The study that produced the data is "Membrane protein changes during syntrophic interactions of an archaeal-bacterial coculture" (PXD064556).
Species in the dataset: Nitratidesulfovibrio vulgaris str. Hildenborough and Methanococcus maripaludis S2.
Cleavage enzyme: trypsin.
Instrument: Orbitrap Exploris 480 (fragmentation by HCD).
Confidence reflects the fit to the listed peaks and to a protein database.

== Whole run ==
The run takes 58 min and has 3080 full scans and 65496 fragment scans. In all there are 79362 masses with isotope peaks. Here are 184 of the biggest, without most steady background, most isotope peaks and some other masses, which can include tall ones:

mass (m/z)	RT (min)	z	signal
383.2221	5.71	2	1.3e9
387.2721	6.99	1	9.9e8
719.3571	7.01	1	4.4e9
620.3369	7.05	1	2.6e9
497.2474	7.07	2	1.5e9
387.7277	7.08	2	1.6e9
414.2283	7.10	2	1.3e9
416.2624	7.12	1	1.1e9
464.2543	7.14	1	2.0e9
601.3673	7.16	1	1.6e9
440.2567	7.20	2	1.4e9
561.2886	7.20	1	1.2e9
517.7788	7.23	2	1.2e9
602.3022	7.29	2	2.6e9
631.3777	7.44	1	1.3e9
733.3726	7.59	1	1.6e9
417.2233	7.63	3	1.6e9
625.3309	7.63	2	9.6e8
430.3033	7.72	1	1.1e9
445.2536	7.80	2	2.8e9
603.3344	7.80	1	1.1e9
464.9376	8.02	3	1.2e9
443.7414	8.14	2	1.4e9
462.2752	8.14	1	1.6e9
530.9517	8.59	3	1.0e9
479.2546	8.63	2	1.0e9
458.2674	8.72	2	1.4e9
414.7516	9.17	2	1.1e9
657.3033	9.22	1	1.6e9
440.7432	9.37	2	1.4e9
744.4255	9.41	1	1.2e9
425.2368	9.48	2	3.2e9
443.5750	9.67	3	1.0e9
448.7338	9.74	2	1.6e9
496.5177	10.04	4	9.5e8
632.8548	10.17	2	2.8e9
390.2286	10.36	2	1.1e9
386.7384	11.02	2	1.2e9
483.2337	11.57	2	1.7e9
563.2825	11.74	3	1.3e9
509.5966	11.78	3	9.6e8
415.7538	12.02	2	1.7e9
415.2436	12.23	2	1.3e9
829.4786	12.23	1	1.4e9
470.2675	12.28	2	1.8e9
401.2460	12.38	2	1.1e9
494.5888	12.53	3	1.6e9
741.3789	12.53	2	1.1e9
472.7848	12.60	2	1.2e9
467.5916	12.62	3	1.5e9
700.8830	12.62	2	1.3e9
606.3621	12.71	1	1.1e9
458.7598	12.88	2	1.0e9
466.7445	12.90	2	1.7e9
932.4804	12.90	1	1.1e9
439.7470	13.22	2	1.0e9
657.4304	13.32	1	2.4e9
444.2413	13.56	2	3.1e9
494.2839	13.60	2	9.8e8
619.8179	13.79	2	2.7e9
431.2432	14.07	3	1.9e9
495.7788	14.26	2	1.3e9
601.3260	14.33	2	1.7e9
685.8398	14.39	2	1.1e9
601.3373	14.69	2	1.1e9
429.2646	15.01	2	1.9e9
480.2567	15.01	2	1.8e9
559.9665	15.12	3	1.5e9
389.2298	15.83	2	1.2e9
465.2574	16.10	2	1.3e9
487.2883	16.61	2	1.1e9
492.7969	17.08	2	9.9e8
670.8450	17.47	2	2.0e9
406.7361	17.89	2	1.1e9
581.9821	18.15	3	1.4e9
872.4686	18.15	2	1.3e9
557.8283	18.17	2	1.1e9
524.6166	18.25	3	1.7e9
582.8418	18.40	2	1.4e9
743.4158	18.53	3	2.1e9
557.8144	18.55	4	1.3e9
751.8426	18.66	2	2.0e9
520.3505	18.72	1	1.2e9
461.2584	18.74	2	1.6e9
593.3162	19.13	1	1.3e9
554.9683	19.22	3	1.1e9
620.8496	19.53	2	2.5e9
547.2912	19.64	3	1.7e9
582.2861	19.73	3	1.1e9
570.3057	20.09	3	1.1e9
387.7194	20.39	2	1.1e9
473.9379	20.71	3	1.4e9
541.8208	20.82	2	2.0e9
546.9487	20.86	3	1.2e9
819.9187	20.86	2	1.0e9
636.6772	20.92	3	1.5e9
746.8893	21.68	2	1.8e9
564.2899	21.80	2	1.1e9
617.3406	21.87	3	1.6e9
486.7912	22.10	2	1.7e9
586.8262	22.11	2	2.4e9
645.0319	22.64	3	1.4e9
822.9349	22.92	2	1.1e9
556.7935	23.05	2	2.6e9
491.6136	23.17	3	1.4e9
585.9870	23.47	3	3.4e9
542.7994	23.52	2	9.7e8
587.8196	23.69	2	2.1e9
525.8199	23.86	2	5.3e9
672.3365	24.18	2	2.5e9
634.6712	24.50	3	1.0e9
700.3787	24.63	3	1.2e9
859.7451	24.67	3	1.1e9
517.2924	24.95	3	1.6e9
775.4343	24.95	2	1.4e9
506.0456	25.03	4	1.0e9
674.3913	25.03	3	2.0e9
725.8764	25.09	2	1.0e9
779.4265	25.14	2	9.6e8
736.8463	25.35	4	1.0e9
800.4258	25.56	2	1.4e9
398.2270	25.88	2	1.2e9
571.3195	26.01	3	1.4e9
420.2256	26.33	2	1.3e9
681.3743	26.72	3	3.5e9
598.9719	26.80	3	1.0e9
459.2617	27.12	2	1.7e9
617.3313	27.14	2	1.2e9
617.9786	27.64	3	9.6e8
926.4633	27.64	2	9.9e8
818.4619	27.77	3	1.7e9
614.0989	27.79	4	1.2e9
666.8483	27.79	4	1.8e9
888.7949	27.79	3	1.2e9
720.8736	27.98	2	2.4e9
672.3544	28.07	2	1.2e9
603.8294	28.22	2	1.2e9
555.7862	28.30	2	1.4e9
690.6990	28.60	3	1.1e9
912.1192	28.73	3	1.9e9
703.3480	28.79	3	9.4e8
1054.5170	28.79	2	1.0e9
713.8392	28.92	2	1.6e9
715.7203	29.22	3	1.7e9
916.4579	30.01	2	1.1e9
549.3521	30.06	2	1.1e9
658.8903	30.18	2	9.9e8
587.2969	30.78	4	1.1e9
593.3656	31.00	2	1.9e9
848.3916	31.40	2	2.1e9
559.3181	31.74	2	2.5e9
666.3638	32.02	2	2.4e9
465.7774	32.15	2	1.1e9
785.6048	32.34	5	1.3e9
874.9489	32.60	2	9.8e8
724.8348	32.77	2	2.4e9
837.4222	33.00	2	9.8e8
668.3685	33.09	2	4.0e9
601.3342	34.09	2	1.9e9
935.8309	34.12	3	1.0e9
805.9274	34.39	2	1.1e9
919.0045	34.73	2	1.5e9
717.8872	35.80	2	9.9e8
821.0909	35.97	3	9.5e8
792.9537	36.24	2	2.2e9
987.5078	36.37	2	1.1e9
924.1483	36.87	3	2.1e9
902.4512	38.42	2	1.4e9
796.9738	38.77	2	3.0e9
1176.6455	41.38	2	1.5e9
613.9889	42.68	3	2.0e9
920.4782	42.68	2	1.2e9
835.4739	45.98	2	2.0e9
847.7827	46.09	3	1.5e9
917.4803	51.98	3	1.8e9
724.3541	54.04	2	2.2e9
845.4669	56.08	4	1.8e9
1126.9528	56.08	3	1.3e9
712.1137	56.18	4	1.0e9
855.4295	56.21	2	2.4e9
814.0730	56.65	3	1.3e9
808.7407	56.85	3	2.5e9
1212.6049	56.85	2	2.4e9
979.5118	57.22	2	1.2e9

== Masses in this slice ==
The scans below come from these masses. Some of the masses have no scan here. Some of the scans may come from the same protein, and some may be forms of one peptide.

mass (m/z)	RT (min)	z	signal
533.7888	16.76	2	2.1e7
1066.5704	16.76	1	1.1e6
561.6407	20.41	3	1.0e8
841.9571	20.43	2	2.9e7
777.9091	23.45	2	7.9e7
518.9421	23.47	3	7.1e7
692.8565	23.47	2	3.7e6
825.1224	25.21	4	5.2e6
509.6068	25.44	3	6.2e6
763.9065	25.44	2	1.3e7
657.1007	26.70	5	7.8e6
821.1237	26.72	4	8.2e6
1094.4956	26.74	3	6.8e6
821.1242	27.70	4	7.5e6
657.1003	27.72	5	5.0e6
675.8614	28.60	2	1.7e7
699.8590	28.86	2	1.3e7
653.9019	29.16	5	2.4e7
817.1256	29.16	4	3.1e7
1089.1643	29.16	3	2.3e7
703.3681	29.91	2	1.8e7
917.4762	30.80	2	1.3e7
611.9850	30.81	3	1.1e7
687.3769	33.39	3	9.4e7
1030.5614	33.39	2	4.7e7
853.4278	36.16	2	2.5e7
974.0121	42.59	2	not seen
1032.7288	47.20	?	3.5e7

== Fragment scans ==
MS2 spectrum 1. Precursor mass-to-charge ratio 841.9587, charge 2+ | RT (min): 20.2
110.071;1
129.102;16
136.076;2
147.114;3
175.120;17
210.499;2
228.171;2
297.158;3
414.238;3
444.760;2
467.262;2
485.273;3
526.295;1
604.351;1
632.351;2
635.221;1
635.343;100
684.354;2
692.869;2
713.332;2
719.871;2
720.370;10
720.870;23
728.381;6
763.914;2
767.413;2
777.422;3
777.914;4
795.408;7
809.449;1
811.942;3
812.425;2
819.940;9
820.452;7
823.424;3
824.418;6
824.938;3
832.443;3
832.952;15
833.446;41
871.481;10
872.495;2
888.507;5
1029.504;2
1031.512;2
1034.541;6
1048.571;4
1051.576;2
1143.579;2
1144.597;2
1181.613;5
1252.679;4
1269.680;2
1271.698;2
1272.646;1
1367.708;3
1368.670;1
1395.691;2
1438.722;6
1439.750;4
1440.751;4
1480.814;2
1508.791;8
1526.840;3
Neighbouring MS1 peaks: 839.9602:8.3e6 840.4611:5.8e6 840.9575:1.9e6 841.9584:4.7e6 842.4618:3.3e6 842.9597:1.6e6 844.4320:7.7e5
Match: KVADAFYPRPVTYR - almost certain, 99%
Fragment annotation:
y5	635.343
prec-NH3 2+	833.446
y1	175.120
prec-H2O 2+	832.952
y7-NH3	871.481
b13	1508.791
b7	795.408
y12-NH3	1438.722
y12 2+	728.381
y8-NH3	1034.541
y7	888.507
y9-NH3	1181.613
y13 2+	777.914
b9	1048.571
y10-NH3	1252.679
b4	414.238
b5	485.273
y11-NH3	1367.708
a13	1480.814
y11 2+	692.869
y12-NH3 2+	719.871
y8	1051.576
b6	632.351
y11-NH3 2+	684.354
a7	767.413
y7 2+	444.760
y10	1269.680
b5-H2O	467.262
b2	228.171
imm Y	136.076
a6	604.351
y8 2+	526.295

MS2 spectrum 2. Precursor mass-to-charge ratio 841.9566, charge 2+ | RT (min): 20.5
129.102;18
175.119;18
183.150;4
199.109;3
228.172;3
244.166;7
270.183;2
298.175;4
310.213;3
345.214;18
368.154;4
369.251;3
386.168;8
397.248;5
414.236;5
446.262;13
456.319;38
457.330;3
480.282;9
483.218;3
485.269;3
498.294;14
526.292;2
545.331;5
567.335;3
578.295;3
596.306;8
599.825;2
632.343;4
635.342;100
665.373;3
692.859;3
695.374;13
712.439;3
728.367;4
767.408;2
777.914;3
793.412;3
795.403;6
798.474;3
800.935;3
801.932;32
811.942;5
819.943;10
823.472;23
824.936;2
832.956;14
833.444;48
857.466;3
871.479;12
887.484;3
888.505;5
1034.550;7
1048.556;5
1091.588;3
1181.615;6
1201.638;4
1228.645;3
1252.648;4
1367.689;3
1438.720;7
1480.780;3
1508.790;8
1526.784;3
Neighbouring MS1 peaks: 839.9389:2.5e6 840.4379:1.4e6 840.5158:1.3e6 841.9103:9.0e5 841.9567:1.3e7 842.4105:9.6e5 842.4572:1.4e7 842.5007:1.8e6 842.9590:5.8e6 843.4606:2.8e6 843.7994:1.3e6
Same precursor as scan 1 and at about the same time. Shared peaks include scan 1's b13, y1, y5, y7, y8 2+, y11 2+, y12 2+ and y13 2+.
Match: KVADAFYPRPVTYR - almost certain, 99%
Fragment annotation:
y5	635.342
prec-NH3 2+	833.444
y1	175.119
prec-H2O 2+	832.956
y7-NH3	871.479
b13	1508.790
y8-NH3	1034.550
y12-NH3	1438.720
b7	795.403
y9-NH3	1181.615
y7	888.505
b4	414.236
b9	1048.556
internal PVT	298.175
y12 2+	728.367
y10-NH3	1252.648
b6	632.343
y11 2+	692.859
y13 2+	777.914
y11-NH3	1367.689
b5	485.269
b2	228.172
y9 2+	599.825
a7	767.408
y8 2+	526.292

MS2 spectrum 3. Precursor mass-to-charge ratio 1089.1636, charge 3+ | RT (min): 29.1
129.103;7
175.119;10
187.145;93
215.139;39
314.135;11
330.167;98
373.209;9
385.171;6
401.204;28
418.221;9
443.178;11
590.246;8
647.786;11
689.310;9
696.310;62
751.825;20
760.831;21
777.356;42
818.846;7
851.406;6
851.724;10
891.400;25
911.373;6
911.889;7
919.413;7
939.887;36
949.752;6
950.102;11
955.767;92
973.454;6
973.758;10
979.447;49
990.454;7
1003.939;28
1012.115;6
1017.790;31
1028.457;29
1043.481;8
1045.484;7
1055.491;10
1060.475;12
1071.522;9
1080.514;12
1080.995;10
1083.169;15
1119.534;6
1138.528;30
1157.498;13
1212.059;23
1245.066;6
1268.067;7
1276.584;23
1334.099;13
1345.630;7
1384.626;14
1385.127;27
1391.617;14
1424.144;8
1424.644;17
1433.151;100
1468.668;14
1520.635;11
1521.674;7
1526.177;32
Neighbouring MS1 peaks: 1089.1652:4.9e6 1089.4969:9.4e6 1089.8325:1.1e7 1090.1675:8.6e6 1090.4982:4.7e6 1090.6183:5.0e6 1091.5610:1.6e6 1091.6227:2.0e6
Match: TLDAPTDEFVGLKGGEDEPHEHNPMMGWR - almost certain, 99%
Fragment annotation:
y25 2+	1433.151
b3	330.167
a2	187.145
y11 2+	696.310
y26 3+	979.447
y6	777.356
b2	215.139
y16 2+	939.887
y27 2+	1526.177
y27 3+	1017.790
y20 2+	1138.528
y8	1028.457
b4	401.204
y17 2+	1003.939
y24 2+ isotope	1385.127
y7	891.400
y22 2+	1276.584
y21 2+	1212.059
y12 2+	760.831
y12-H2O 2+	751.825
b26 2+	1424.644
prec-H2O 3+	1083.169
y24 2+	1384.626
y11	1391.617
y26 2+	1468.668
y9	1157.498
y23 2+	1334.099
y18 2+	1060.475
y10 2+	647.786
internal PTD	314.135
internal PTDE	443.178
y12	1520.635
y1	175.119
a4	373.209
y3	418.221
internal PTDEF	590.246
y25-H2O 2+	1424.144
b9	990.454
y22-NH3 2+	1268.067
y15 2+	911.373
b21 2+	1119.534
b23 2+	1245.066
internal DAPT	385.171

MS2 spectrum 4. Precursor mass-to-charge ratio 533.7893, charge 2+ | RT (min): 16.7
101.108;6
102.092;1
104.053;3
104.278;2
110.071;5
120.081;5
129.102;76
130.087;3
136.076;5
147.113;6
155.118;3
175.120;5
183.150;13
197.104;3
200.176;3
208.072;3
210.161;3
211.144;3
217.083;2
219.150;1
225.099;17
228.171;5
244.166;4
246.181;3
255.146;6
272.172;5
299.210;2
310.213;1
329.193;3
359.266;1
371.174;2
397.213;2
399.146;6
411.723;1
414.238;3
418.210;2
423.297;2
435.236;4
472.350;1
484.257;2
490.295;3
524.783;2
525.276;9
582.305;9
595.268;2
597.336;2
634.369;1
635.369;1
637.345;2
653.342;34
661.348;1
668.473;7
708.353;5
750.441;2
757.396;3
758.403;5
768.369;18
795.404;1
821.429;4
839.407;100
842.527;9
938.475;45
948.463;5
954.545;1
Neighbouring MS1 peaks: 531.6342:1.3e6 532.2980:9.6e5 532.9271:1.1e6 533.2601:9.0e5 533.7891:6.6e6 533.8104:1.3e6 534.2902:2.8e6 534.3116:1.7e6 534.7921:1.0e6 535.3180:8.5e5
Against scan 2, the neutral mass is about 616.33 Da lighter. The peaks in common include scan 2's b2, b4, b7 and y1. Moved by the same mass: that scan's y7 to 272.172 (y2 here).
Match: KVADAFYPR - almost certain, 99%
Fragment annotation:
y7	839.407
y8	938.475
y5	653.342
y6	768.369
y4	582.305
prec-NH3 2+	525.276
y2-NH3	255.146
a1	101.108
b2	228.171
y2	272.172
y1	175.120
imm F	120.081
imm Y	136.076
y3	435.236
b2-NH3	211.144
b4	414.238
b2-H2O	210.161
a2	200.176
prec-H2O 2+	524.783
y3-NH3	418.210
b3	299.210
b4-NH3	397.213
b7	795.404

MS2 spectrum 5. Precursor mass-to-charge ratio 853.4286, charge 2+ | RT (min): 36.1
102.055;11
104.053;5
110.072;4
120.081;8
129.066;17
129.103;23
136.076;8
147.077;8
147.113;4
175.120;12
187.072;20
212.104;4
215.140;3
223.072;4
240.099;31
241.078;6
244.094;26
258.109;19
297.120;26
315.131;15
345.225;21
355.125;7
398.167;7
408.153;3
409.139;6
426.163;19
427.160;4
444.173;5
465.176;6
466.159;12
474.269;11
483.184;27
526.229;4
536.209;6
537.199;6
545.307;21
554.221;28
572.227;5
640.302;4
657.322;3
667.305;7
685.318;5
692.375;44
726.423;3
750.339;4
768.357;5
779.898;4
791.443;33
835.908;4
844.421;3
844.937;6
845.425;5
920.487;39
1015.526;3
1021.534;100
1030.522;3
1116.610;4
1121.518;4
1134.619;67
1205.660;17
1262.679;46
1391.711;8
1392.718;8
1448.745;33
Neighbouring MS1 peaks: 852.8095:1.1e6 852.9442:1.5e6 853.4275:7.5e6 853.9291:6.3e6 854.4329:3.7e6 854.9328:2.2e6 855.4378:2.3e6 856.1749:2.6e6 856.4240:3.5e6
Match: EQGEGALTEVFAEGIR - almost certain, 99%
Fragment annotation:
y9	1021.534
y10	1134.619
y12	1262.679
y6	692.375
y8	920.487
y7	791.443
y14	1448.745
b2-H2O	240.099
b6-H2O	554.221
b5-H2O	483.184
internal GEG	244.094
b3-H2O	297.120
y3	345.225
y5	545.307
internal GE	187.072
b4-H2O	426.163
b2	258.109
internal GA	129.066
y11	1205.660
b3	315.131
y1	175.120
a1	102.055
y4	474.269
y13 isotope	1392.718
y13	1391.711
imm F	120.081
b7-H2O	667.305
b8-H2O	768.357
b4	444.173
b6	572.227
b7	685.318
y10-H2O	1116.610
y15-H2O 2+	779.898
a7	657.322
prec-H2O 2+	844.421
internal LT	215.140

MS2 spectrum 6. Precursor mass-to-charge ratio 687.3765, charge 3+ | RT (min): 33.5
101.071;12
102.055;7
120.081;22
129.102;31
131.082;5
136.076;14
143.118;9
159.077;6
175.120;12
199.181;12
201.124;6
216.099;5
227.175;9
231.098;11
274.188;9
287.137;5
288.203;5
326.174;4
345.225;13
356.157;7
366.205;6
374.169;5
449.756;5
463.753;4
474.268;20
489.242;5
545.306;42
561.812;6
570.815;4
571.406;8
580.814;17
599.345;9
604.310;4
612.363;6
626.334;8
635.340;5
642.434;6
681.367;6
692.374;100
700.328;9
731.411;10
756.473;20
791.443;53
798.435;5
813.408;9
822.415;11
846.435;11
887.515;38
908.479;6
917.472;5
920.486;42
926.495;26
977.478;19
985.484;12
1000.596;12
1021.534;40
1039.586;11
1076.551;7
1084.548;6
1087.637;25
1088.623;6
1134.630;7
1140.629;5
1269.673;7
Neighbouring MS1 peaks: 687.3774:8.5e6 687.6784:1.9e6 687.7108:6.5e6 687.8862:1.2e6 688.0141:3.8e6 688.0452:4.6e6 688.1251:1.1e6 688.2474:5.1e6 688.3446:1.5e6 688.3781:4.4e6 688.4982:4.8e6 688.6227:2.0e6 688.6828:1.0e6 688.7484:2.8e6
Relative to scan 5, the neutral mass is about 354.27 Da heavier. The peaks in common include scan 5's y1, y3, y4, y5, y6, y7, y8 and y9. Moved by the same mass: that scan's b4 to 798.435 (b7 here), b6 to 926.495 (b9 here), b7 to 1039.586 (b10 here).
Match: ILKEQGEGALTEVFAEGIR - almost certain, 99%
Fragment annotation:
y6	692.374
y7	791.443
y5	545.306
y8	920.486
y9	1021.534
b9	926.495
imm F	120.081
y4	474.268
y3	345.225
imm Q	101.071
y1	175.120
a2	199.181
b10	1039.586
internal TE	231.098
b2	227.175
b12-H2O 2+	626.334
b12	1269.673
imm E	102.055
prec-H2O 3+	681.367
b11-H2O 2+	561.812
b9-H2O	908.479
b12 2+	635.340
y17 2+	917.472
b7	798.435
y2	288.203
b11	1140.629
b9 2+	463.753
b11 2+	570.815

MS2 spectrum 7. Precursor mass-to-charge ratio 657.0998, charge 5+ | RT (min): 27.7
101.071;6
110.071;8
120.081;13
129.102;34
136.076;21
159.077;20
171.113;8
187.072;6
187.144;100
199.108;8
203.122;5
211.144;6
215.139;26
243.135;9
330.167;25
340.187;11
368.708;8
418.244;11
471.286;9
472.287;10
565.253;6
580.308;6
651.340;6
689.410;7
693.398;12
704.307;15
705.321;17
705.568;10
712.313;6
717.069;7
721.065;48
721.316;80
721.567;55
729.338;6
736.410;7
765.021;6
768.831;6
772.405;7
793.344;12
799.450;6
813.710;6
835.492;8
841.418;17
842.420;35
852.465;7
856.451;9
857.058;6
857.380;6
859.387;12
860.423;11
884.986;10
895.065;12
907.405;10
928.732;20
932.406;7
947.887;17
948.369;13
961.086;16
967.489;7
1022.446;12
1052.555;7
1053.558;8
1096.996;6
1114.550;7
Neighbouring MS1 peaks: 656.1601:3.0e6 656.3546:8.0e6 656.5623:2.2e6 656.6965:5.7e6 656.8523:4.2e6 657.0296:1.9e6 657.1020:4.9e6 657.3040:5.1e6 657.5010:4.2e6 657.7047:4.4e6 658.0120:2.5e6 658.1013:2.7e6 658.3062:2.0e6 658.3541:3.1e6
Against scan 3, the neutral mass is about 15.99 Da heavier. Shared peaks include that scan's b2 and b3. Shifted by that mass, divided by the ion's charge: scan 3's y6 to 793.344, y7 to 907.405, y11 2+ to 704.307, y12 2+ to 768.831, y16 2+ to 947.887.
Match: TLDAPTDEFVGLKGGEDEPHEHNPMM(+15.99)GWR - more likely than not, 75%; alternatively TLDAPTDEFVGLKGGEDEPHEHNPM(+15.99)MGWR - less likely, 15%
Localization is not certain.
Fragment annotation for the leading candidate:
a2	187.144
b2	215.139
b3	330.167
y24 3+	928.732
y16 2+	947.887
y25 3+	961.086
y11 2+	704.307
imm F	120.081
y6	793.344
y23 3+	895.065
y7	907.405
imm H	110.071
y4	565.253
y19 2+	1096.996
y21 3+	813.710
y12 2+	768.831
Probable second peptide in the scan: VRHLTEVLYFDYGTEK, 3+, precursor 657.34. Ions: y6 712.313, b6 736.410, y7 859.387, y8 1022.446

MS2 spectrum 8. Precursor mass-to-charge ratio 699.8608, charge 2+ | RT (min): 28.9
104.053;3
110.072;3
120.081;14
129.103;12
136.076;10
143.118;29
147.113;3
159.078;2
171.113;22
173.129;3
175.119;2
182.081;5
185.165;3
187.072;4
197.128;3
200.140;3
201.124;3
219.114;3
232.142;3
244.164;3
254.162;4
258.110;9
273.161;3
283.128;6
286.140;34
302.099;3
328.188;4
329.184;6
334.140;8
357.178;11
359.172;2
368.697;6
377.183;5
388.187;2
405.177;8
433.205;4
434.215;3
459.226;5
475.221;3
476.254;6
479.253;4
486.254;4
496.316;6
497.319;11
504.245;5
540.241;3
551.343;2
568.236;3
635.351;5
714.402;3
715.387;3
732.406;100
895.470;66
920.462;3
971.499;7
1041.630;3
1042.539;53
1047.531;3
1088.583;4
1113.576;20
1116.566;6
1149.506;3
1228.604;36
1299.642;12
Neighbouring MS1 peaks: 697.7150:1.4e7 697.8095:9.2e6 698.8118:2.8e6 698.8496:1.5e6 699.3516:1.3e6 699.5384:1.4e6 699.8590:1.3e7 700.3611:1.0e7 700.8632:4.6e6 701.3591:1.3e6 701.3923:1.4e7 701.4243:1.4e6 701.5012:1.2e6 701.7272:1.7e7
Match: VADAFYPRPVTY - almost certain, 99%
Fragment annotation:
y6	732.406
y7	895.470
y8	1042.539
y10	1228.604
b3	286.140
a2	143.118
b2	171.113
y9	1113.576
imm F	120.081
y11	1299.642
b4	357.178
imm Y	136.076
internal ADA	258.110
internal DAF	334.140
internal ADAF	405.177
y2	283.128
a4	329.184
a5	476.254
y1	182.081
y5	635.351
b5	504.245
internal PR	254.162
internal AD	187.072
y4	479.253
internal AF	219.114
internal PV	197.128
internal VT-CO	173.129
internal VT	201.124
b8	920.462
y6-H2O	714.402
internal AD-CO	159.078

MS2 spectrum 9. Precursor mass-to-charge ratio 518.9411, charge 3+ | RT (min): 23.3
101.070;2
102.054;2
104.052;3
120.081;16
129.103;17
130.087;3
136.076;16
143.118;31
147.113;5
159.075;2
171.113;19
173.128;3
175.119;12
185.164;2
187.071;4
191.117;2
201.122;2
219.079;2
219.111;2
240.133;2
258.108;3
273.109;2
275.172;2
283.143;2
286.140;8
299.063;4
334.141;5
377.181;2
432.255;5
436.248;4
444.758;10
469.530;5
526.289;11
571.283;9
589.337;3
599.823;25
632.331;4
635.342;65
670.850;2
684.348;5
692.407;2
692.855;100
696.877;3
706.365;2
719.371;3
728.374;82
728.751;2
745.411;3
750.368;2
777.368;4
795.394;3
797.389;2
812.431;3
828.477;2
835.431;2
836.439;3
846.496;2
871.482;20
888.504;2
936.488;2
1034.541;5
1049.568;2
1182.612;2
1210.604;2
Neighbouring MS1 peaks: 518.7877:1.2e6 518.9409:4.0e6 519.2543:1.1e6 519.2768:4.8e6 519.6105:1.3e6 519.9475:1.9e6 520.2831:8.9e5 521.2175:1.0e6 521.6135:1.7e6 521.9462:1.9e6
Relative to scan 2, this peptide measures about 128.10 Da lighter. Recurring here: that scan's y1, y7, y8 2+, y9 2+, y11 2+ and y12 2+. Moved by the same mass: scan 2's b4 to 286.140 (b3 here).
Match: VADAFYPRPVTYR - almost certain, 98%
Fragment annotation:
y11 2+	692.855
y12 2+	728.374
a2	143.118
y9 2+	599.823
y7-NH3	871.482
b2	171.113
imm Y	136.076
imm F	120.081
y1	175.119
y8 2+	526.289
y7 2+	444.758
b3	286.140
y11-NH3 2+	684.348
y8-NH3	1034.541
internal DAF	334.141
y7-NH3 2+	436.248
internal AD	187.071
y12-H2O 2+	719.371
internal VT-CO	173.128
internal ADA	258.108
internal AD-CO	159.075
internal VT	201.122
internal AF	219.111
internal AF-CO	191.117
y7	888.504

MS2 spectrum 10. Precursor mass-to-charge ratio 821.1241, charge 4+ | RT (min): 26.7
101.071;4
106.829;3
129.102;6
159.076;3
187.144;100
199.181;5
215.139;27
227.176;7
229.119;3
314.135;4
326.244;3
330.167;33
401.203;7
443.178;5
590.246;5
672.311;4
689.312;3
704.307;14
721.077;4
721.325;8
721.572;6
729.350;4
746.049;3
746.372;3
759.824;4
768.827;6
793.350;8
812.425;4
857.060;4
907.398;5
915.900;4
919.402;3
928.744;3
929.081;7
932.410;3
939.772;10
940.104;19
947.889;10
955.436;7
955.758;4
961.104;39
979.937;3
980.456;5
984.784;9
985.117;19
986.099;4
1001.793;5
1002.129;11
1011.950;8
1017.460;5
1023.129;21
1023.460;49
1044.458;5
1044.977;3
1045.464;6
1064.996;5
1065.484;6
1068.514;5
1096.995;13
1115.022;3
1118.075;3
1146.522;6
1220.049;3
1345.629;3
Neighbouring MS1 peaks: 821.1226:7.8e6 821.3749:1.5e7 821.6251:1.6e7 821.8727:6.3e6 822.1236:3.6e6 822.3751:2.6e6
Relative to scan 3, this peptide measures about 16.00 Da heavier. Shared peaks include scan 3's b2, b3 and b4. Moved by the same mass, divided by the ion's charge: that scan's y6 to 793.350, y7 to 907.398, y8 to 1044.458, y11 2+ to 704.307, y12 2+ to 768.827.
Match: TLDAPTDEFVGLKGGEDEPHEHNPM(+15.99)MGWR - about even, 55%; alternatively TLDAPTDEFVGLKGGEDEPHEHNPMM(+15.99)GWR - about even, 45%
Localization is not certain.
Fragment annotation for the leading candidate:
a2	187.144
y27 3+ isotope	1023.460
y25 3+	961.104
b3	330.167
b2	215.139
y27 3+	1023.129
y26 3+ isotope	985.117
y11 2+	704.307
y19 2+	1096.995
y16 2+	947.889
y26 3+	984.784
y6	793.350
y17 2+	1011.950
b26 3+	955.436
y24 3+ isotope	929.081
b4	401.203
y8 isotope	1045.464
y12 2+	768.827
b11	1146.522
y8-CH4SO	980.456
y8	1044.458
internal PTDE	443.178
internal PTDEF	590.246
y7	907.398
y19-CH4SO 2+	1064.996
y11-CH4SO 2+	672.311
y12-H2O 2+	759.824
y6-CH4SO	729.350
internal PTD	314.135
y24 3+	928.744
y21 2+	1220.049
internal PTDEFV	689.312
internal LD	229.119
y17-CH4SO 2+	979.937

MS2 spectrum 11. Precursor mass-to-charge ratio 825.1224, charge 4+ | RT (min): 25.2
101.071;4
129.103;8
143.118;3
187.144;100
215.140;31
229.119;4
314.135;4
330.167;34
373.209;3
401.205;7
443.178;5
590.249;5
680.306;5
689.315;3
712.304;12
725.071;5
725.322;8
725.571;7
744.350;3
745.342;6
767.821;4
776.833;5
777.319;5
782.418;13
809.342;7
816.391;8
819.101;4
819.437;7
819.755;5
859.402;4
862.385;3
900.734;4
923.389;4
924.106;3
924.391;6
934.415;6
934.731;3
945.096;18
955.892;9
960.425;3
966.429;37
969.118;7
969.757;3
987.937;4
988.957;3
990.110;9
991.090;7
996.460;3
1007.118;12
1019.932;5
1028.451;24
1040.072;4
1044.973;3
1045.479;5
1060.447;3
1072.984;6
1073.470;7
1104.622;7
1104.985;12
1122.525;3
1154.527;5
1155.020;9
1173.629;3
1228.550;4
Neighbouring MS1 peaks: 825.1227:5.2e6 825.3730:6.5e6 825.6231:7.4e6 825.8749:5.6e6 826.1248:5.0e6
Compared with scan 3, this peptide measures about 31.99 Da heavier. Shared peaks include scan 3's b2, b3 and b4. Moved by the same mass, divided by the ion's charge: that scan's y6 to 809.342, y7 to 923.389, y8 to 1060.447, y12 2+ to 776.833, y16 2+ to 955.892.
Match: TLDAPTDEFVGLKGGEDEPHEHNPM(+15.99)M(+15.99)GWR - highly likely, 90%
Fragment annotation:
a2	187.144
y25 3+	966.429
b3	330.167
b2	215.140
y27 3+	1028.451
y19 2+	1104.985
y16 2+	955.892
y20 2+ isotope	1155.020
y26 3+	990.110
b4	401.205
y6	809.342
y19-CH4SO 2+	1072.984
y20 2+	1154.527
y17 2+	1019.932
y12 2+	776.833
internal PTDEF	590.249
internal PTDE	443.178
y7	923.389
internal PTD	314.135
y17-CH4SO 2+	987.937
internal LD	229.119
y12-H2O 2+	767.821
internal PTDEFV	689.315
y8	1060.447
y20-CH4SO 2+	1122.525
a4	373.209

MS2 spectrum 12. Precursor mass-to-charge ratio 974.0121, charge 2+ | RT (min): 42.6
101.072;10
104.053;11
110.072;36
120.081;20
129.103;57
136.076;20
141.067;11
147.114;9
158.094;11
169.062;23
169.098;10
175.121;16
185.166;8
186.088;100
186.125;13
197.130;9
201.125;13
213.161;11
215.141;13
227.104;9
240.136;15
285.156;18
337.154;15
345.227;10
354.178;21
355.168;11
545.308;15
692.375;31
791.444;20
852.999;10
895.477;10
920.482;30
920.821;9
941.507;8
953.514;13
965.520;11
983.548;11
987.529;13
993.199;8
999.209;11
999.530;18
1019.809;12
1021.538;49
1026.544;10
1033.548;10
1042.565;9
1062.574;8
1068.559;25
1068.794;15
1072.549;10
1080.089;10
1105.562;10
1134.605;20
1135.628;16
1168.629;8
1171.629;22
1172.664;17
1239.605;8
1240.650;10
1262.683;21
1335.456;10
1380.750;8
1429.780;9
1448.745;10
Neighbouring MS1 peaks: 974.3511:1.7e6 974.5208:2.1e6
Compared with scan 6, this peptide measures about 113.10 Da lighter. Shared peaks include scan 6's y1, y3, y5, y6, y7, y8 and y9.
Match: LKEQGEGALTEVFAEGIR - highly likely, 95%
Fragment annotation:
y9	1021.538
y6	692.375
y8	920.482
y12	1262.683
y7	791.444
imm F	120.081
y1	175.121
y5	545.308
y1-NH3	158.094
imm Q	101.072
y14	1448.745
y3	345.227

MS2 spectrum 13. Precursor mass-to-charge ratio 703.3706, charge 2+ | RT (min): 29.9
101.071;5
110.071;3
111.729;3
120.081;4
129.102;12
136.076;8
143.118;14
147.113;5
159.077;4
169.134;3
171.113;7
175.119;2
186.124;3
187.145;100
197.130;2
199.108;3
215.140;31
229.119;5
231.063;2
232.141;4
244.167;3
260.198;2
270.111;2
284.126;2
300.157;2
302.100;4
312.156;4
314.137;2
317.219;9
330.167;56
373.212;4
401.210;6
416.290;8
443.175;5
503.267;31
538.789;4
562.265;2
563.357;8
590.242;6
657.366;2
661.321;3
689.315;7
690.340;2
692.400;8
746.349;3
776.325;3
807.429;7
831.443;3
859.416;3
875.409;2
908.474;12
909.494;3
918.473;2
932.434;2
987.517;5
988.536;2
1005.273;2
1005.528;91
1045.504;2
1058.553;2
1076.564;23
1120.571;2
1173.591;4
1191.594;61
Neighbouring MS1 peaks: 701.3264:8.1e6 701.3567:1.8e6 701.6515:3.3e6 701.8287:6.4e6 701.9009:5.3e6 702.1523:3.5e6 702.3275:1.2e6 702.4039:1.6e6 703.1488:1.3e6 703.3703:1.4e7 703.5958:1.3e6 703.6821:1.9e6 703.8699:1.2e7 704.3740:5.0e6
Relative to scan 3, this peptide measures about 1859.74 Da lighter. The peaks in common include scan 3's b2 and b3. Shifted by that mass, divided by the ion's charge: scan 3's y25 2+ to 503.267 (y9 2+ here), y26 2+ to 538.789 (y10 2+ here).
Match: TLDAPTDEFVGLK - almost certain, 99%
Fragment annotation:
a2	187.145
y9	1005.528
y11	1191.594
b3	330.167
b2	215.140
y9 2+	503.267
y10	1076.564
internal GL-CO	143.118
y1-H2O	129.102
y8	908.474
y3	317.219
y4	416.290
y5	563.357
y6	692.400
y7	807.429
internal PTDEFV	689.315
internal GL	171.113
y1	147.113
internal PTDE	443.175
y9-H2O	987.517
internal LD	229.119
imm F	120.081
y10 2+	538.789
b3-H2O	312.156
y11-H2O	1173.591
internal PT	199.108
internal LDA	300.157
internal DAP	284.126
y10-H2O	1058.553
internal PTD	314.137
b2-H2O	197.130
y2	260.198

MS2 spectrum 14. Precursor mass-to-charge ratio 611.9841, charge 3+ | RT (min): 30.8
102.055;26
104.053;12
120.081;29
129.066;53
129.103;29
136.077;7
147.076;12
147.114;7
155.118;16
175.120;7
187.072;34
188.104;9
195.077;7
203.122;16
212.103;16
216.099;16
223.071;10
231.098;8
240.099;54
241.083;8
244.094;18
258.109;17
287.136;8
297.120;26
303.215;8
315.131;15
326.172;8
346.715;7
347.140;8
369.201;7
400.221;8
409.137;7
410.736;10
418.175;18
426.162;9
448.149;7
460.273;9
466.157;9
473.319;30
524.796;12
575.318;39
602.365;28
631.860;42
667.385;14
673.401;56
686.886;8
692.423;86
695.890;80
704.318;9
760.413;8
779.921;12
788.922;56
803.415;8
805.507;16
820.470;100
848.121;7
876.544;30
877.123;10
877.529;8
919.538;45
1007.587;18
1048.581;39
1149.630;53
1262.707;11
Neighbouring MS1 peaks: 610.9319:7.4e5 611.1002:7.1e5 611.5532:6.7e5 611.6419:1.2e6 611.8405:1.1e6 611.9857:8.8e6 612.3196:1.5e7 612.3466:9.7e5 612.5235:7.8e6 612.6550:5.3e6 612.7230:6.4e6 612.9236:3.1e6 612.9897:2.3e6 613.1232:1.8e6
Relative to scan 5, the neutral mass is about 128.09 Da heavier. Recurring here: scan 5's b2 and b3. Moved by the same mass: scan 5's y1 to 303.215 (y2 here), y3 to 473.319 (y4 here), y4 to 602.365 (y5 here), y5 to 673.401 (y6 here), y6 to 820.470 (y7 here).
Match: EQGEGALTEVFAEGIRK - almost certain, 99%
Fragment annotation:
y7	820.470
y13 2+	695.890
y6	673.401
y15 2+	788.922
b2-H2O	240.099
y10	1149.630
internal GA	129.066
y8	919.538
y11 2+	631.860
y10 2+	575.318
y9	1048.581
internal GE	187.072
y4	473.319
y1-H2O	129.103
imm F	120.081
y5	602.365
b3-H2O	297.120
a1	102.055
internal GEG	244.094
b2	258.109
b3	315.131
y12 2+	667.385
y9 2+	524.796
y15-H2O 2+	779.921
y11	1262.707
y7 2+	410.736
b4-H2O	426.162
y8 2+	460.273
y14 2+	760.413
y13-H2O 2+	686.886
a3	287.136
y2	303.215
b2-NH3	241.083
internal TE	231.098
y1	147.114

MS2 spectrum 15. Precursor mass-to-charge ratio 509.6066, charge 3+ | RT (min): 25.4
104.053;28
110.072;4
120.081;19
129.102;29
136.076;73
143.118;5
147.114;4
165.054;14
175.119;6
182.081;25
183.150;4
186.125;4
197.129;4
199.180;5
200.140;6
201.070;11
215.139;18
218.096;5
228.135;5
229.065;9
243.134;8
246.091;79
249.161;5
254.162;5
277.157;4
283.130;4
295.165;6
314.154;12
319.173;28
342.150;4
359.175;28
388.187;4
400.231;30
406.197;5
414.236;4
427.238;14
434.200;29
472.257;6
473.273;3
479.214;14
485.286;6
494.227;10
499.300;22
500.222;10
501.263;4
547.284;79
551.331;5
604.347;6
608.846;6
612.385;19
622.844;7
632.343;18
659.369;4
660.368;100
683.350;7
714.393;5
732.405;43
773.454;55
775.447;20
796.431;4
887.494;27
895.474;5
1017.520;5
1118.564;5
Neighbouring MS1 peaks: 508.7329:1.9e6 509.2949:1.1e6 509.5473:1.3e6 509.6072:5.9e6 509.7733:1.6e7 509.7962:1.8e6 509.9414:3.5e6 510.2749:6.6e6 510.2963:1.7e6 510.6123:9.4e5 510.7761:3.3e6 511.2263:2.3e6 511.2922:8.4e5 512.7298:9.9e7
Relative to scan 8, the neutral mass is about 128.09 Da heavier. The peaks in common include scan 8's y1, y2, y6 and y7. Moved by the same mass: scan 8's b3 to 414.236 (b4 here), b5 to 632.343 (b6 here).
Match: KVADAFYPRPVTY - highly likely, 85%
Fragment annotation:
imm Y	136.076
y6	732.405
y1	182.081
imm F	120.081
b6	632.343
b11 2+	622.844
a6	604.347
y7	895.474
y6-H2O	714.393
y2	283.130
b4	414.236

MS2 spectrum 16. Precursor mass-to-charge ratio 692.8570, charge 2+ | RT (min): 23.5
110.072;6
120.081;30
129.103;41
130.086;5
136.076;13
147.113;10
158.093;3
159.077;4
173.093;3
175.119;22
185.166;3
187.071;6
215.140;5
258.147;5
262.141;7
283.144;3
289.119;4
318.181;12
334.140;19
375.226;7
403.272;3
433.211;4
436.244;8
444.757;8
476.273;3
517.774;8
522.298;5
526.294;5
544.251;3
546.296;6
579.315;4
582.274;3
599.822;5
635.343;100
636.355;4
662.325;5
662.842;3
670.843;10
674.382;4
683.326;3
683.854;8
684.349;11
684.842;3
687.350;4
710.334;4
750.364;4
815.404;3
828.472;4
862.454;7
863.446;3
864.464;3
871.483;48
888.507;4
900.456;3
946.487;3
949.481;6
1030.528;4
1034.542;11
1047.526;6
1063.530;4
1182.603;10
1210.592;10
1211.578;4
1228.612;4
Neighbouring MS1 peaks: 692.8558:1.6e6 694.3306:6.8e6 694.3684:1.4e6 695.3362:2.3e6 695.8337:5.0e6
Against scan 9, this peptide measures about 170.10 Da lighter. The two peak together, so the shorter may have broken off the longer in the ion source. Recurring here: that scan's y1, y7, y7 2+, y8 2+ and y9 2+.
Match: DAFYPRPVTYR - almost certain, 99%
Fragment annotation:
y5	635.343
y7-NH3	871.483
imm F	120.081
y1	175.119
b3	334.140
imm Y	136.076
y5 2+	318.181
y8-NH3	1034.542
prec-NH3 2+	684.349
b10	1210.592
a10	1182.603
y7-NH3 2+	436.244
prec-H2O 2+	683.854
y8-NH3 2+	517.774
y7 2+	444.757
b2	187.071
b9	1047.526
y8 2+	526.294
y9 2+	599.822
y7	888.507
a2	159.077
b6	750.364
b8	946.487
y1-NH3	158.093

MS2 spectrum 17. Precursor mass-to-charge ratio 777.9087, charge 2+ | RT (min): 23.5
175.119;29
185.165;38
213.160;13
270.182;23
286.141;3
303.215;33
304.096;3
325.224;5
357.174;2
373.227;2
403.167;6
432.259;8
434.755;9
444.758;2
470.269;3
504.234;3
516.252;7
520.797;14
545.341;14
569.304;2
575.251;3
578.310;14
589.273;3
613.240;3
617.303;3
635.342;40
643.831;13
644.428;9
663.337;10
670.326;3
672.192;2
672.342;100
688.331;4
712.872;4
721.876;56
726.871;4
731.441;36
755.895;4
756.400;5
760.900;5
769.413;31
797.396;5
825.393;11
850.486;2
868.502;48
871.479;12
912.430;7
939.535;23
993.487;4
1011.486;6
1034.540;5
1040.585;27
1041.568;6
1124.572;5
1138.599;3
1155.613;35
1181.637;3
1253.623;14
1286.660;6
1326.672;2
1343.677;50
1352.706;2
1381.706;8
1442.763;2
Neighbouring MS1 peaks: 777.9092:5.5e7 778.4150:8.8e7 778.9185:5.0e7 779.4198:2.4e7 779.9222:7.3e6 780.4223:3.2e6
Same neutral mass as scan 9, in a different charge state and at about the same time. Recurring here: scan 9's b3, y1 and y7 2+.
Match: VADAFYPRPVTYR - highly likely, 90%
Fragment annotation:
y5	635.342
y1	175.119
y7-NH3	871.479
y8-NH3	1034.540
b3	286.141
y7 2+	444.758
b4	357.174

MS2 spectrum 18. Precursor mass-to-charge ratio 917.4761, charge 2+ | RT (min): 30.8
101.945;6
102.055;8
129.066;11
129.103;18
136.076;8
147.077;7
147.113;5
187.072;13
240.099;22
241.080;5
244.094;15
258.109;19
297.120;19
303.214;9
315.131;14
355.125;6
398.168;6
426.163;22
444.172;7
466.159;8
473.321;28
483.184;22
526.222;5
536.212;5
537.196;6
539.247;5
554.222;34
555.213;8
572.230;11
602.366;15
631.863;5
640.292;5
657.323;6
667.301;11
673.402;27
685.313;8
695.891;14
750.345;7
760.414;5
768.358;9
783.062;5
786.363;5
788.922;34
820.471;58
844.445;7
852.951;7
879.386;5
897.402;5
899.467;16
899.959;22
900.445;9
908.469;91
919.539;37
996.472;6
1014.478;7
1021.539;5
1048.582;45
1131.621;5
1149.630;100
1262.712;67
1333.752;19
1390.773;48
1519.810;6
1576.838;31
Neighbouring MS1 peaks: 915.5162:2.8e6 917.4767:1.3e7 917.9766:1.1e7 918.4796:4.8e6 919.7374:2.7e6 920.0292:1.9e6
The same neutral mass as scan 14, in a different charge state and at about the same time. Shared peaks include scan 14's y8, y9, y10, y11, y11 2+, y13 2+, y14 2+ and y15 2+.
Match: EQGEGALTEVFAEGIRK - almost certain, 99%
Fragment annotation:
y10	1149.630
prec-H2O 2+	908.469
y11	1262.712
y7	820.471
y13	1390.773
y9	1048.582
y8	919.539
b6-H2O	554.222
y15 2+	788.922
y15	1576.838
y4	473.321
y6	673.402
b2-H2O	240.099
b5-H2O	483.184
b4-H2O	426.163
b3-H2O	297.120
y12	1333.752
b2	258.109
y1-H2O	129.103
y5	602.366
internal GEG	244.094
b3	315.131
y13 2+	695.891
internal GE	187.072
b7-H2O	667.301
internal GA	129.066
b6	572.230
b8-H2O	768.358
y2	303.214
b7	685.313
a1	102.055
y16-NH3 2+	844.445
b4	444.172
y16 2+	852.951
b10	1014.478
y14	1519.810
b10-H2O	996.472
a7	657.323
b2-NH3	241.080
y11 2+	631.863
y10-H2O	1131.621
b8	786.363
y14 2+	760.414
y1	147.113
b9-H2O	897.402

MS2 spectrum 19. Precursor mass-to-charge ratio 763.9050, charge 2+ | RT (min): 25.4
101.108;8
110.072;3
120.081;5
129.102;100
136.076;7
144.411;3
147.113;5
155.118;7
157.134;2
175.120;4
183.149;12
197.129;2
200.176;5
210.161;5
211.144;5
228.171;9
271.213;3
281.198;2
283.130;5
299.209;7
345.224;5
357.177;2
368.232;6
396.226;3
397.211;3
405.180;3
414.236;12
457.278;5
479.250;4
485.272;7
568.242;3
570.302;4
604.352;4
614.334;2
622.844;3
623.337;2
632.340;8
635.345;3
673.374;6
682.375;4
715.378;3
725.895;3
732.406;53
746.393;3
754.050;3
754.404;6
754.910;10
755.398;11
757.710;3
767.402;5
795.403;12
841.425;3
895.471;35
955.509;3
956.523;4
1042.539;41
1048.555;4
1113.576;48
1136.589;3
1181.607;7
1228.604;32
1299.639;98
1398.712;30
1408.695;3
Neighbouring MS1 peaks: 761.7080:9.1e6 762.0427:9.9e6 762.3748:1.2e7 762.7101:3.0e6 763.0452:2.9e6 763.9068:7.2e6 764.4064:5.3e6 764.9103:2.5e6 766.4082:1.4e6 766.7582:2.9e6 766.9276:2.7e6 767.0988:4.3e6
The same neutral mass as scan 15, in a different charge state and at about the same time. Recurring here: that scan's b4, b6, b11 2+, y2, y6 and y7.
Match: KVADAFYPRPVTY - almost certain, 99%
Fragment annotation:
y11	1299.639
y6	732.406
y9	1113.576
y8	1042.539
y7	895.471
y10	1228.604
y12	1398.712
b7	795.403
b4	414.236
prec-NH3 2+	755.398
b2	228.171
a1	101.108
b6	632.340
b5	485.272
imm Y	136.076
b3	299.209
b12 2+	673.374
a5	457.278
b2-H2O	210.161
imm F	120.081
y2	283.130
a2	200.176
b2-NH3	211.144
b9	1048.555
y4	479.250
b4-H2O	396.226
b4-NH3	397.211
b11 2+	622.844
y6-NH3	715.378
a3	271.213
internal ADAF	405.180
internal VADA	357.177
b6-H2O	614.334
b3-H2O	281.198
internal PV	197.129

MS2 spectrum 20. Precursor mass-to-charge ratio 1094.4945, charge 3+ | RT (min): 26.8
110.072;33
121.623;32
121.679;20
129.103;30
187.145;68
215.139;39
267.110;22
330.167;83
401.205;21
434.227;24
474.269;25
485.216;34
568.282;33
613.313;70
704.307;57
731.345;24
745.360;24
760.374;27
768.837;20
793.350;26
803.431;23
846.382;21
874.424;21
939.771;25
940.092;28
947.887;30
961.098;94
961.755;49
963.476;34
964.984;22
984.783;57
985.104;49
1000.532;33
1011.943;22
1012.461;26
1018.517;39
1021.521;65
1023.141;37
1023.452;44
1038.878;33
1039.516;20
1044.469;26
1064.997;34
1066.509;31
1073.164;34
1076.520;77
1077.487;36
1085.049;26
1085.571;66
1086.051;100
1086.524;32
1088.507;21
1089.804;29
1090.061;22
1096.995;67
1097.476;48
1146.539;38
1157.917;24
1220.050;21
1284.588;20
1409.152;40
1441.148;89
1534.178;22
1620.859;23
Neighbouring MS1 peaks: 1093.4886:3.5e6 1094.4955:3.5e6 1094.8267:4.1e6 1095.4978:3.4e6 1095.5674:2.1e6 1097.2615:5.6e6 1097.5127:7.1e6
Match: TLDAPTDEFVGLKGGEDEPHEHNPM(+15.99)MGWR - about even, 45%; alternatively TLDAPTDEFVGLKGGEDEPHEHNPMM(+15.99)GWR - about even, 45%
Localization is not certain.
Fragment annotation for the leading candidate:
y25 2+	1441.148
b3	330.167
a2	187.145
y19 2+	1096.995
y11 2+	704.307
y26 3+	984.783
y25-CH4SO 2+	1409.152
b2	215.139
b11	1146.539
y19-CH4SO 2+	1064.997
prec-CH4SO 3+	1073.164
imm H	110.072
y16 2+	947.887
y8	1044.469
y6	793.350
y17 2+	1011.943
y27 2+	1534.178
prec-H2O 3+	1088.507
b4	401.205
y21 2+	1220.050
y12 2+	768.837
y22 2+	1284.588

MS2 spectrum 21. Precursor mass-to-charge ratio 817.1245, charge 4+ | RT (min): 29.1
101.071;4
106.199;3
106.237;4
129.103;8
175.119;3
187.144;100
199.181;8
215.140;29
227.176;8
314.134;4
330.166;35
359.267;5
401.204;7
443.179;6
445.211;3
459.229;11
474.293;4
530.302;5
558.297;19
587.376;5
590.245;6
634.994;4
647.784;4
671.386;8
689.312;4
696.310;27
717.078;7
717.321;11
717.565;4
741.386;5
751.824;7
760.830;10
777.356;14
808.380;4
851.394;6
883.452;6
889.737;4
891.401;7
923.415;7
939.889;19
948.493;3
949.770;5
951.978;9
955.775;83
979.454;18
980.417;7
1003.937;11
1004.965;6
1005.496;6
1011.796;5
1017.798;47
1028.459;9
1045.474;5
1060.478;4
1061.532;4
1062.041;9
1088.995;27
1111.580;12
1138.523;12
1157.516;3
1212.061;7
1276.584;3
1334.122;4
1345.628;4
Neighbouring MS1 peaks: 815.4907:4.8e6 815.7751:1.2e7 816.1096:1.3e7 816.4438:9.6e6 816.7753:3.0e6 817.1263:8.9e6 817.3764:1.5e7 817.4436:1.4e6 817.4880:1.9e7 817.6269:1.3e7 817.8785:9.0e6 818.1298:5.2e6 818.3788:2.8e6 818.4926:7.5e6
The same neutral mass as scan 3, at another charge and at about the same time. The peaks in common include that scan's y16 2+, y17 2+, y18 2+, y20 2+, y21 2+, y22 2+, y26 3+ and y27 3+.
Match: TLDAPTDEFVGLKGGEDEPHEHNPMMGWR - almost certain, 99%
Fragment annotation:
a2	187.144
y25 3+	955.775
y27 3+	1017.798
b3	330.166
b2	215.140
y11 2+	696.310
y19 2+	1088.995
y16 2+	939.889
y26 3+	979.454
y6	777.356
y20 2+	1138.523
y17 2+	1003.937
y12 2+	760.830
y8	1028.459
y24 3+	923.415
y12-H2O 2+	751.824
y7	891.401
b4	401.204
y21 2+	1212.061
internal PTDE	443.179
internal PTDEF	590.245
y22 3+	851.394
y23 3+	889.737
y21 3+	808.380
y18 2+	1060.478
internal PTDEFV	689.312
internal PTD	314.134
y10 2+	647.784
y22 2+	1276.584
y1	175.119

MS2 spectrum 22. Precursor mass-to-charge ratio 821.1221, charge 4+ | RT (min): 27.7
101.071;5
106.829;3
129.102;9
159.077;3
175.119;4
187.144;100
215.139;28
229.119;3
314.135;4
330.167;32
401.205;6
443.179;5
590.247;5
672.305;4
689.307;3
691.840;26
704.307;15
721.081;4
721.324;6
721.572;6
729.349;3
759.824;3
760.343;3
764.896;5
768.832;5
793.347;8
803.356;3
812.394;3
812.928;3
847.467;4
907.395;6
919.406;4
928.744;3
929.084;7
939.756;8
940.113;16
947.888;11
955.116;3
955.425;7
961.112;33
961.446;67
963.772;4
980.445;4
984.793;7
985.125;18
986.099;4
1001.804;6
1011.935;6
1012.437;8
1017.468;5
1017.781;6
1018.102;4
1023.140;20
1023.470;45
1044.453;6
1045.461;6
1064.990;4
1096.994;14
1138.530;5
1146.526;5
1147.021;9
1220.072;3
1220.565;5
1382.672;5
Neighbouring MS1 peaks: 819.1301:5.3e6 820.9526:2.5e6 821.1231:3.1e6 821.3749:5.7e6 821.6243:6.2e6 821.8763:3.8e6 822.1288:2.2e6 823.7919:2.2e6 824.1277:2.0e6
Relative to scan 11, this peptide measures about 16.00 Da lighter. Shared peaks include that scan's b2, b3 and b4. Moved by the same mass, divided by the ion's charge: that scan's y6 to 793.347, y7 to 907.395, y8 to 1044.453, y12 2+ to 768.832, y16 2+ to 947.888.
Match: TLDAPTDEFVGLKGGEDEPHEHNPM(+15.99)MGWR - about even, 55%; alternatively TLDAPTDEFVGLKGGEDEPHEHNPMM(+15.99)GWR - about even, 45%
Localization is not certain.
Fragment annotation for the leading candidate:
a2	187.144
y25 3+ isotope	961.446
y25 3+	961.112
b3	330.167
b2	215.139
y11 2+	704.307
y19 2+	1096.994
y16 2+	947.888
y6	793.347
y17 2+ isotope	1012.437
y24 3+ isotope	929.084
b26 3+	955.425
b4	401.205
y8 isotope	1045.461
y7	907.395
y8	1044.453
y17 2+	1011.935
y12 2+	768.832
internal PTDE	443.179
b11	1146.526
y21 2+ isotope	1220.565
internal PTDEF	590.247
y19-CH4SO 2+	1064.990
y11-CH4SO 2+	672.305
y1	175.119
internal PTD	314.135
y12-H2O 2+	759.824
y24 3+	928.744
y6-CH4SO	729.349
y21 2+	1220.072
internal LD	229.119

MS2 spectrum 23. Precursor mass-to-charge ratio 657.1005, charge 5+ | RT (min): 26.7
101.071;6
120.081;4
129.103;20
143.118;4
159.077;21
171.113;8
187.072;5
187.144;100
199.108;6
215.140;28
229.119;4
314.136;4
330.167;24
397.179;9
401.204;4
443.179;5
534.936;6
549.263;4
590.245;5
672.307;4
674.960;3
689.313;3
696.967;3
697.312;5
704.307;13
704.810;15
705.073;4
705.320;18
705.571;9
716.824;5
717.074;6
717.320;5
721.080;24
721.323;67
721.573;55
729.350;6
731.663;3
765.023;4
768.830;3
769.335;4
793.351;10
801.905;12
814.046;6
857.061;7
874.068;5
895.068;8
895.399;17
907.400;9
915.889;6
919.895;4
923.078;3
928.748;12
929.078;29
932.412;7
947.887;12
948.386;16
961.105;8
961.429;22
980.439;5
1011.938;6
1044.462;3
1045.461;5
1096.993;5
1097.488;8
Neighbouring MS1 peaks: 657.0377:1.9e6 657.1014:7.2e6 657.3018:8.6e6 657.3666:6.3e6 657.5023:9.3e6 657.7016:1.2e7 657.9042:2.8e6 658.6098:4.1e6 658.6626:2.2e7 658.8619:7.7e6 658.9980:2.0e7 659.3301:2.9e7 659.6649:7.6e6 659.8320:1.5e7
Relative to scan 11, the neutral mass is about 15.99 Da lighter. The peaks in common include scan 11's b2, b3 and b4. Moved by the same mass, divided by the ion's charge: that scan's y6 to 793.351, y7 to 907.400, y8 to 1044.462, y12 2+ to 768.830, y16 2+ to 947.887.
Match: TLDAPTDEFVGLKGGEDEPHEHNPM(+15.99)MGWR - highly likely, 90%; alternatively TLDAPTDEFVGLKGGEDEPHEHNPMM(+15.99)GWR - less likely, 5%
Localization is not certain.
Fragment annotation for the leading candidate:
a2	187.144
y24 3+ isotope	929.078
b2	215.140
b3	330.167
y23 3+ isotope	895.399
y16 2+ isotope	948.386
y11 2+ isotope	704.810
y11 2+	704.307
y24 3+	928.748
y16 2+	947.887
y6	793.351
y6 2+	397.179
y7	907.400
y25 3+	961.105
y23 3+	895.068
y19 2+ isotope	1097.488
y16-CH4SO 2+	915.889
y17 2+	1011.938
y6-CH4SO	729.350
internal PTDEF	590.245
y19 2+	1096.993
internal PTDE	443.179
b4	401.204
y11-CH4SO 2+	672.307
imm F	120.081
internal PTD	314.136
y12 2+ isotope	769.335
y4	549.263
y19 3+	731.663
y8	1044.462
internal PTDEFV	689.313
y12 2+	768.830
y17 3+	674.960

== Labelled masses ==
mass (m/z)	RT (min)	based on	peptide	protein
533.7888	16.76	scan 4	KVADAFYPR	ppsA
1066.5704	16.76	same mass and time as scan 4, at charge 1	KVADAFYPR	ppsA
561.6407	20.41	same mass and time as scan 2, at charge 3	KVADAFYPRPVTYR	ppsA
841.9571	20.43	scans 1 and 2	KVADAFYPRPVTYR	ppsA
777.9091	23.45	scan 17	VADAFYPRPVTYR	ppsA
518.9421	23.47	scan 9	VADAFYPRPVTYR	ppsA
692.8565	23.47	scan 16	DAFYPRPVTYR	ppsA
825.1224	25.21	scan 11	TLDAPTDEFVGLKGGEDEPHEHNPM(+15.99)M(+15.99)GWR	ppsA
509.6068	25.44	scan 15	KVADAFYPRPVTY	ppsA
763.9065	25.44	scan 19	KVADAFYPRPVTY	ppsA
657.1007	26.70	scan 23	TLDAPTDEFVGLKGGEDEPHEHNPM(+15.99)MGWR (site uncertain)	ppsA
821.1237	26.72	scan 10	TLDAPTDEFVGLKGGEDEPHEHNPM(+15.99)MGWR (site uncertain)	ppsA
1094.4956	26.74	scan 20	TLDAPTDEFVGLKGGEDEPHEHNPM(+15.99)MGWR (site uncertain)	ppsA
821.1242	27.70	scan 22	TLDAPTDEFVGLKGGEDEPHEHNPM(+15.99)MGWR (site uncertain)	ppsA
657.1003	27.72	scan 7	TLDAPTDEFVGLKGGEDEPHEHNPMM(+15.99)GWR (site uncertain)	ppsA
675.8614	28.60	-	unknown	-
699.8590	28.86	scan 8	VADAFYPRPVTY	ppsA
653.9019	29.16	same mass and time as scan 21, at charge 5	TLDAPTDEFVGLKGGEDEPHEHNPMMGWR	ppsA
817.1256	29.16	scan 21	TLDAPTDEFVGLKGGEDEPHEHNPMMGWR	ppsA
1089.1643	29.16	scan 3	TLDAPTDEFVGLKGGEDEPHEHNPMMGWR	ppsA
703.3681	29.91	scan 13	TLDAPTDEFVGLK	ppsA
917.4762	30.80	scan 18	EQGEGALTEVFAEGIRK	ppsA
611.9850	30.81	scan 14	EQGEGALTEVFAEGIRK	ppsA
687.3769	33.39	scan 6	ILKEQGEGALTEVFAEGIR	ppsA
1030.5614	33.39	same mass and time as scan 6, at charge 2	ILKEQGEGALTEVFAEGIR	ppsA
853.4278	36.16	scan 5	EQGEGALTEVFAEGIR	ppsA
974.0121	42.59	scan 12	LKEQGEGALTEVFAEGIR	ppsA
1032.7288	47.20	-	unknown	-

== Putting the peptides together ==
- Scans 1, 2, 3, 4, 5, 6, 7, 8, 9, 10, 11, 12, 13, 14, 15, 16, 17, 18, 19, 20, 21, 22 and 23: 12 peptides of Phosphoenolpyruvate synthase (ppsA, Q6LY97). These scans cover residues 506-567 of its 758 residues.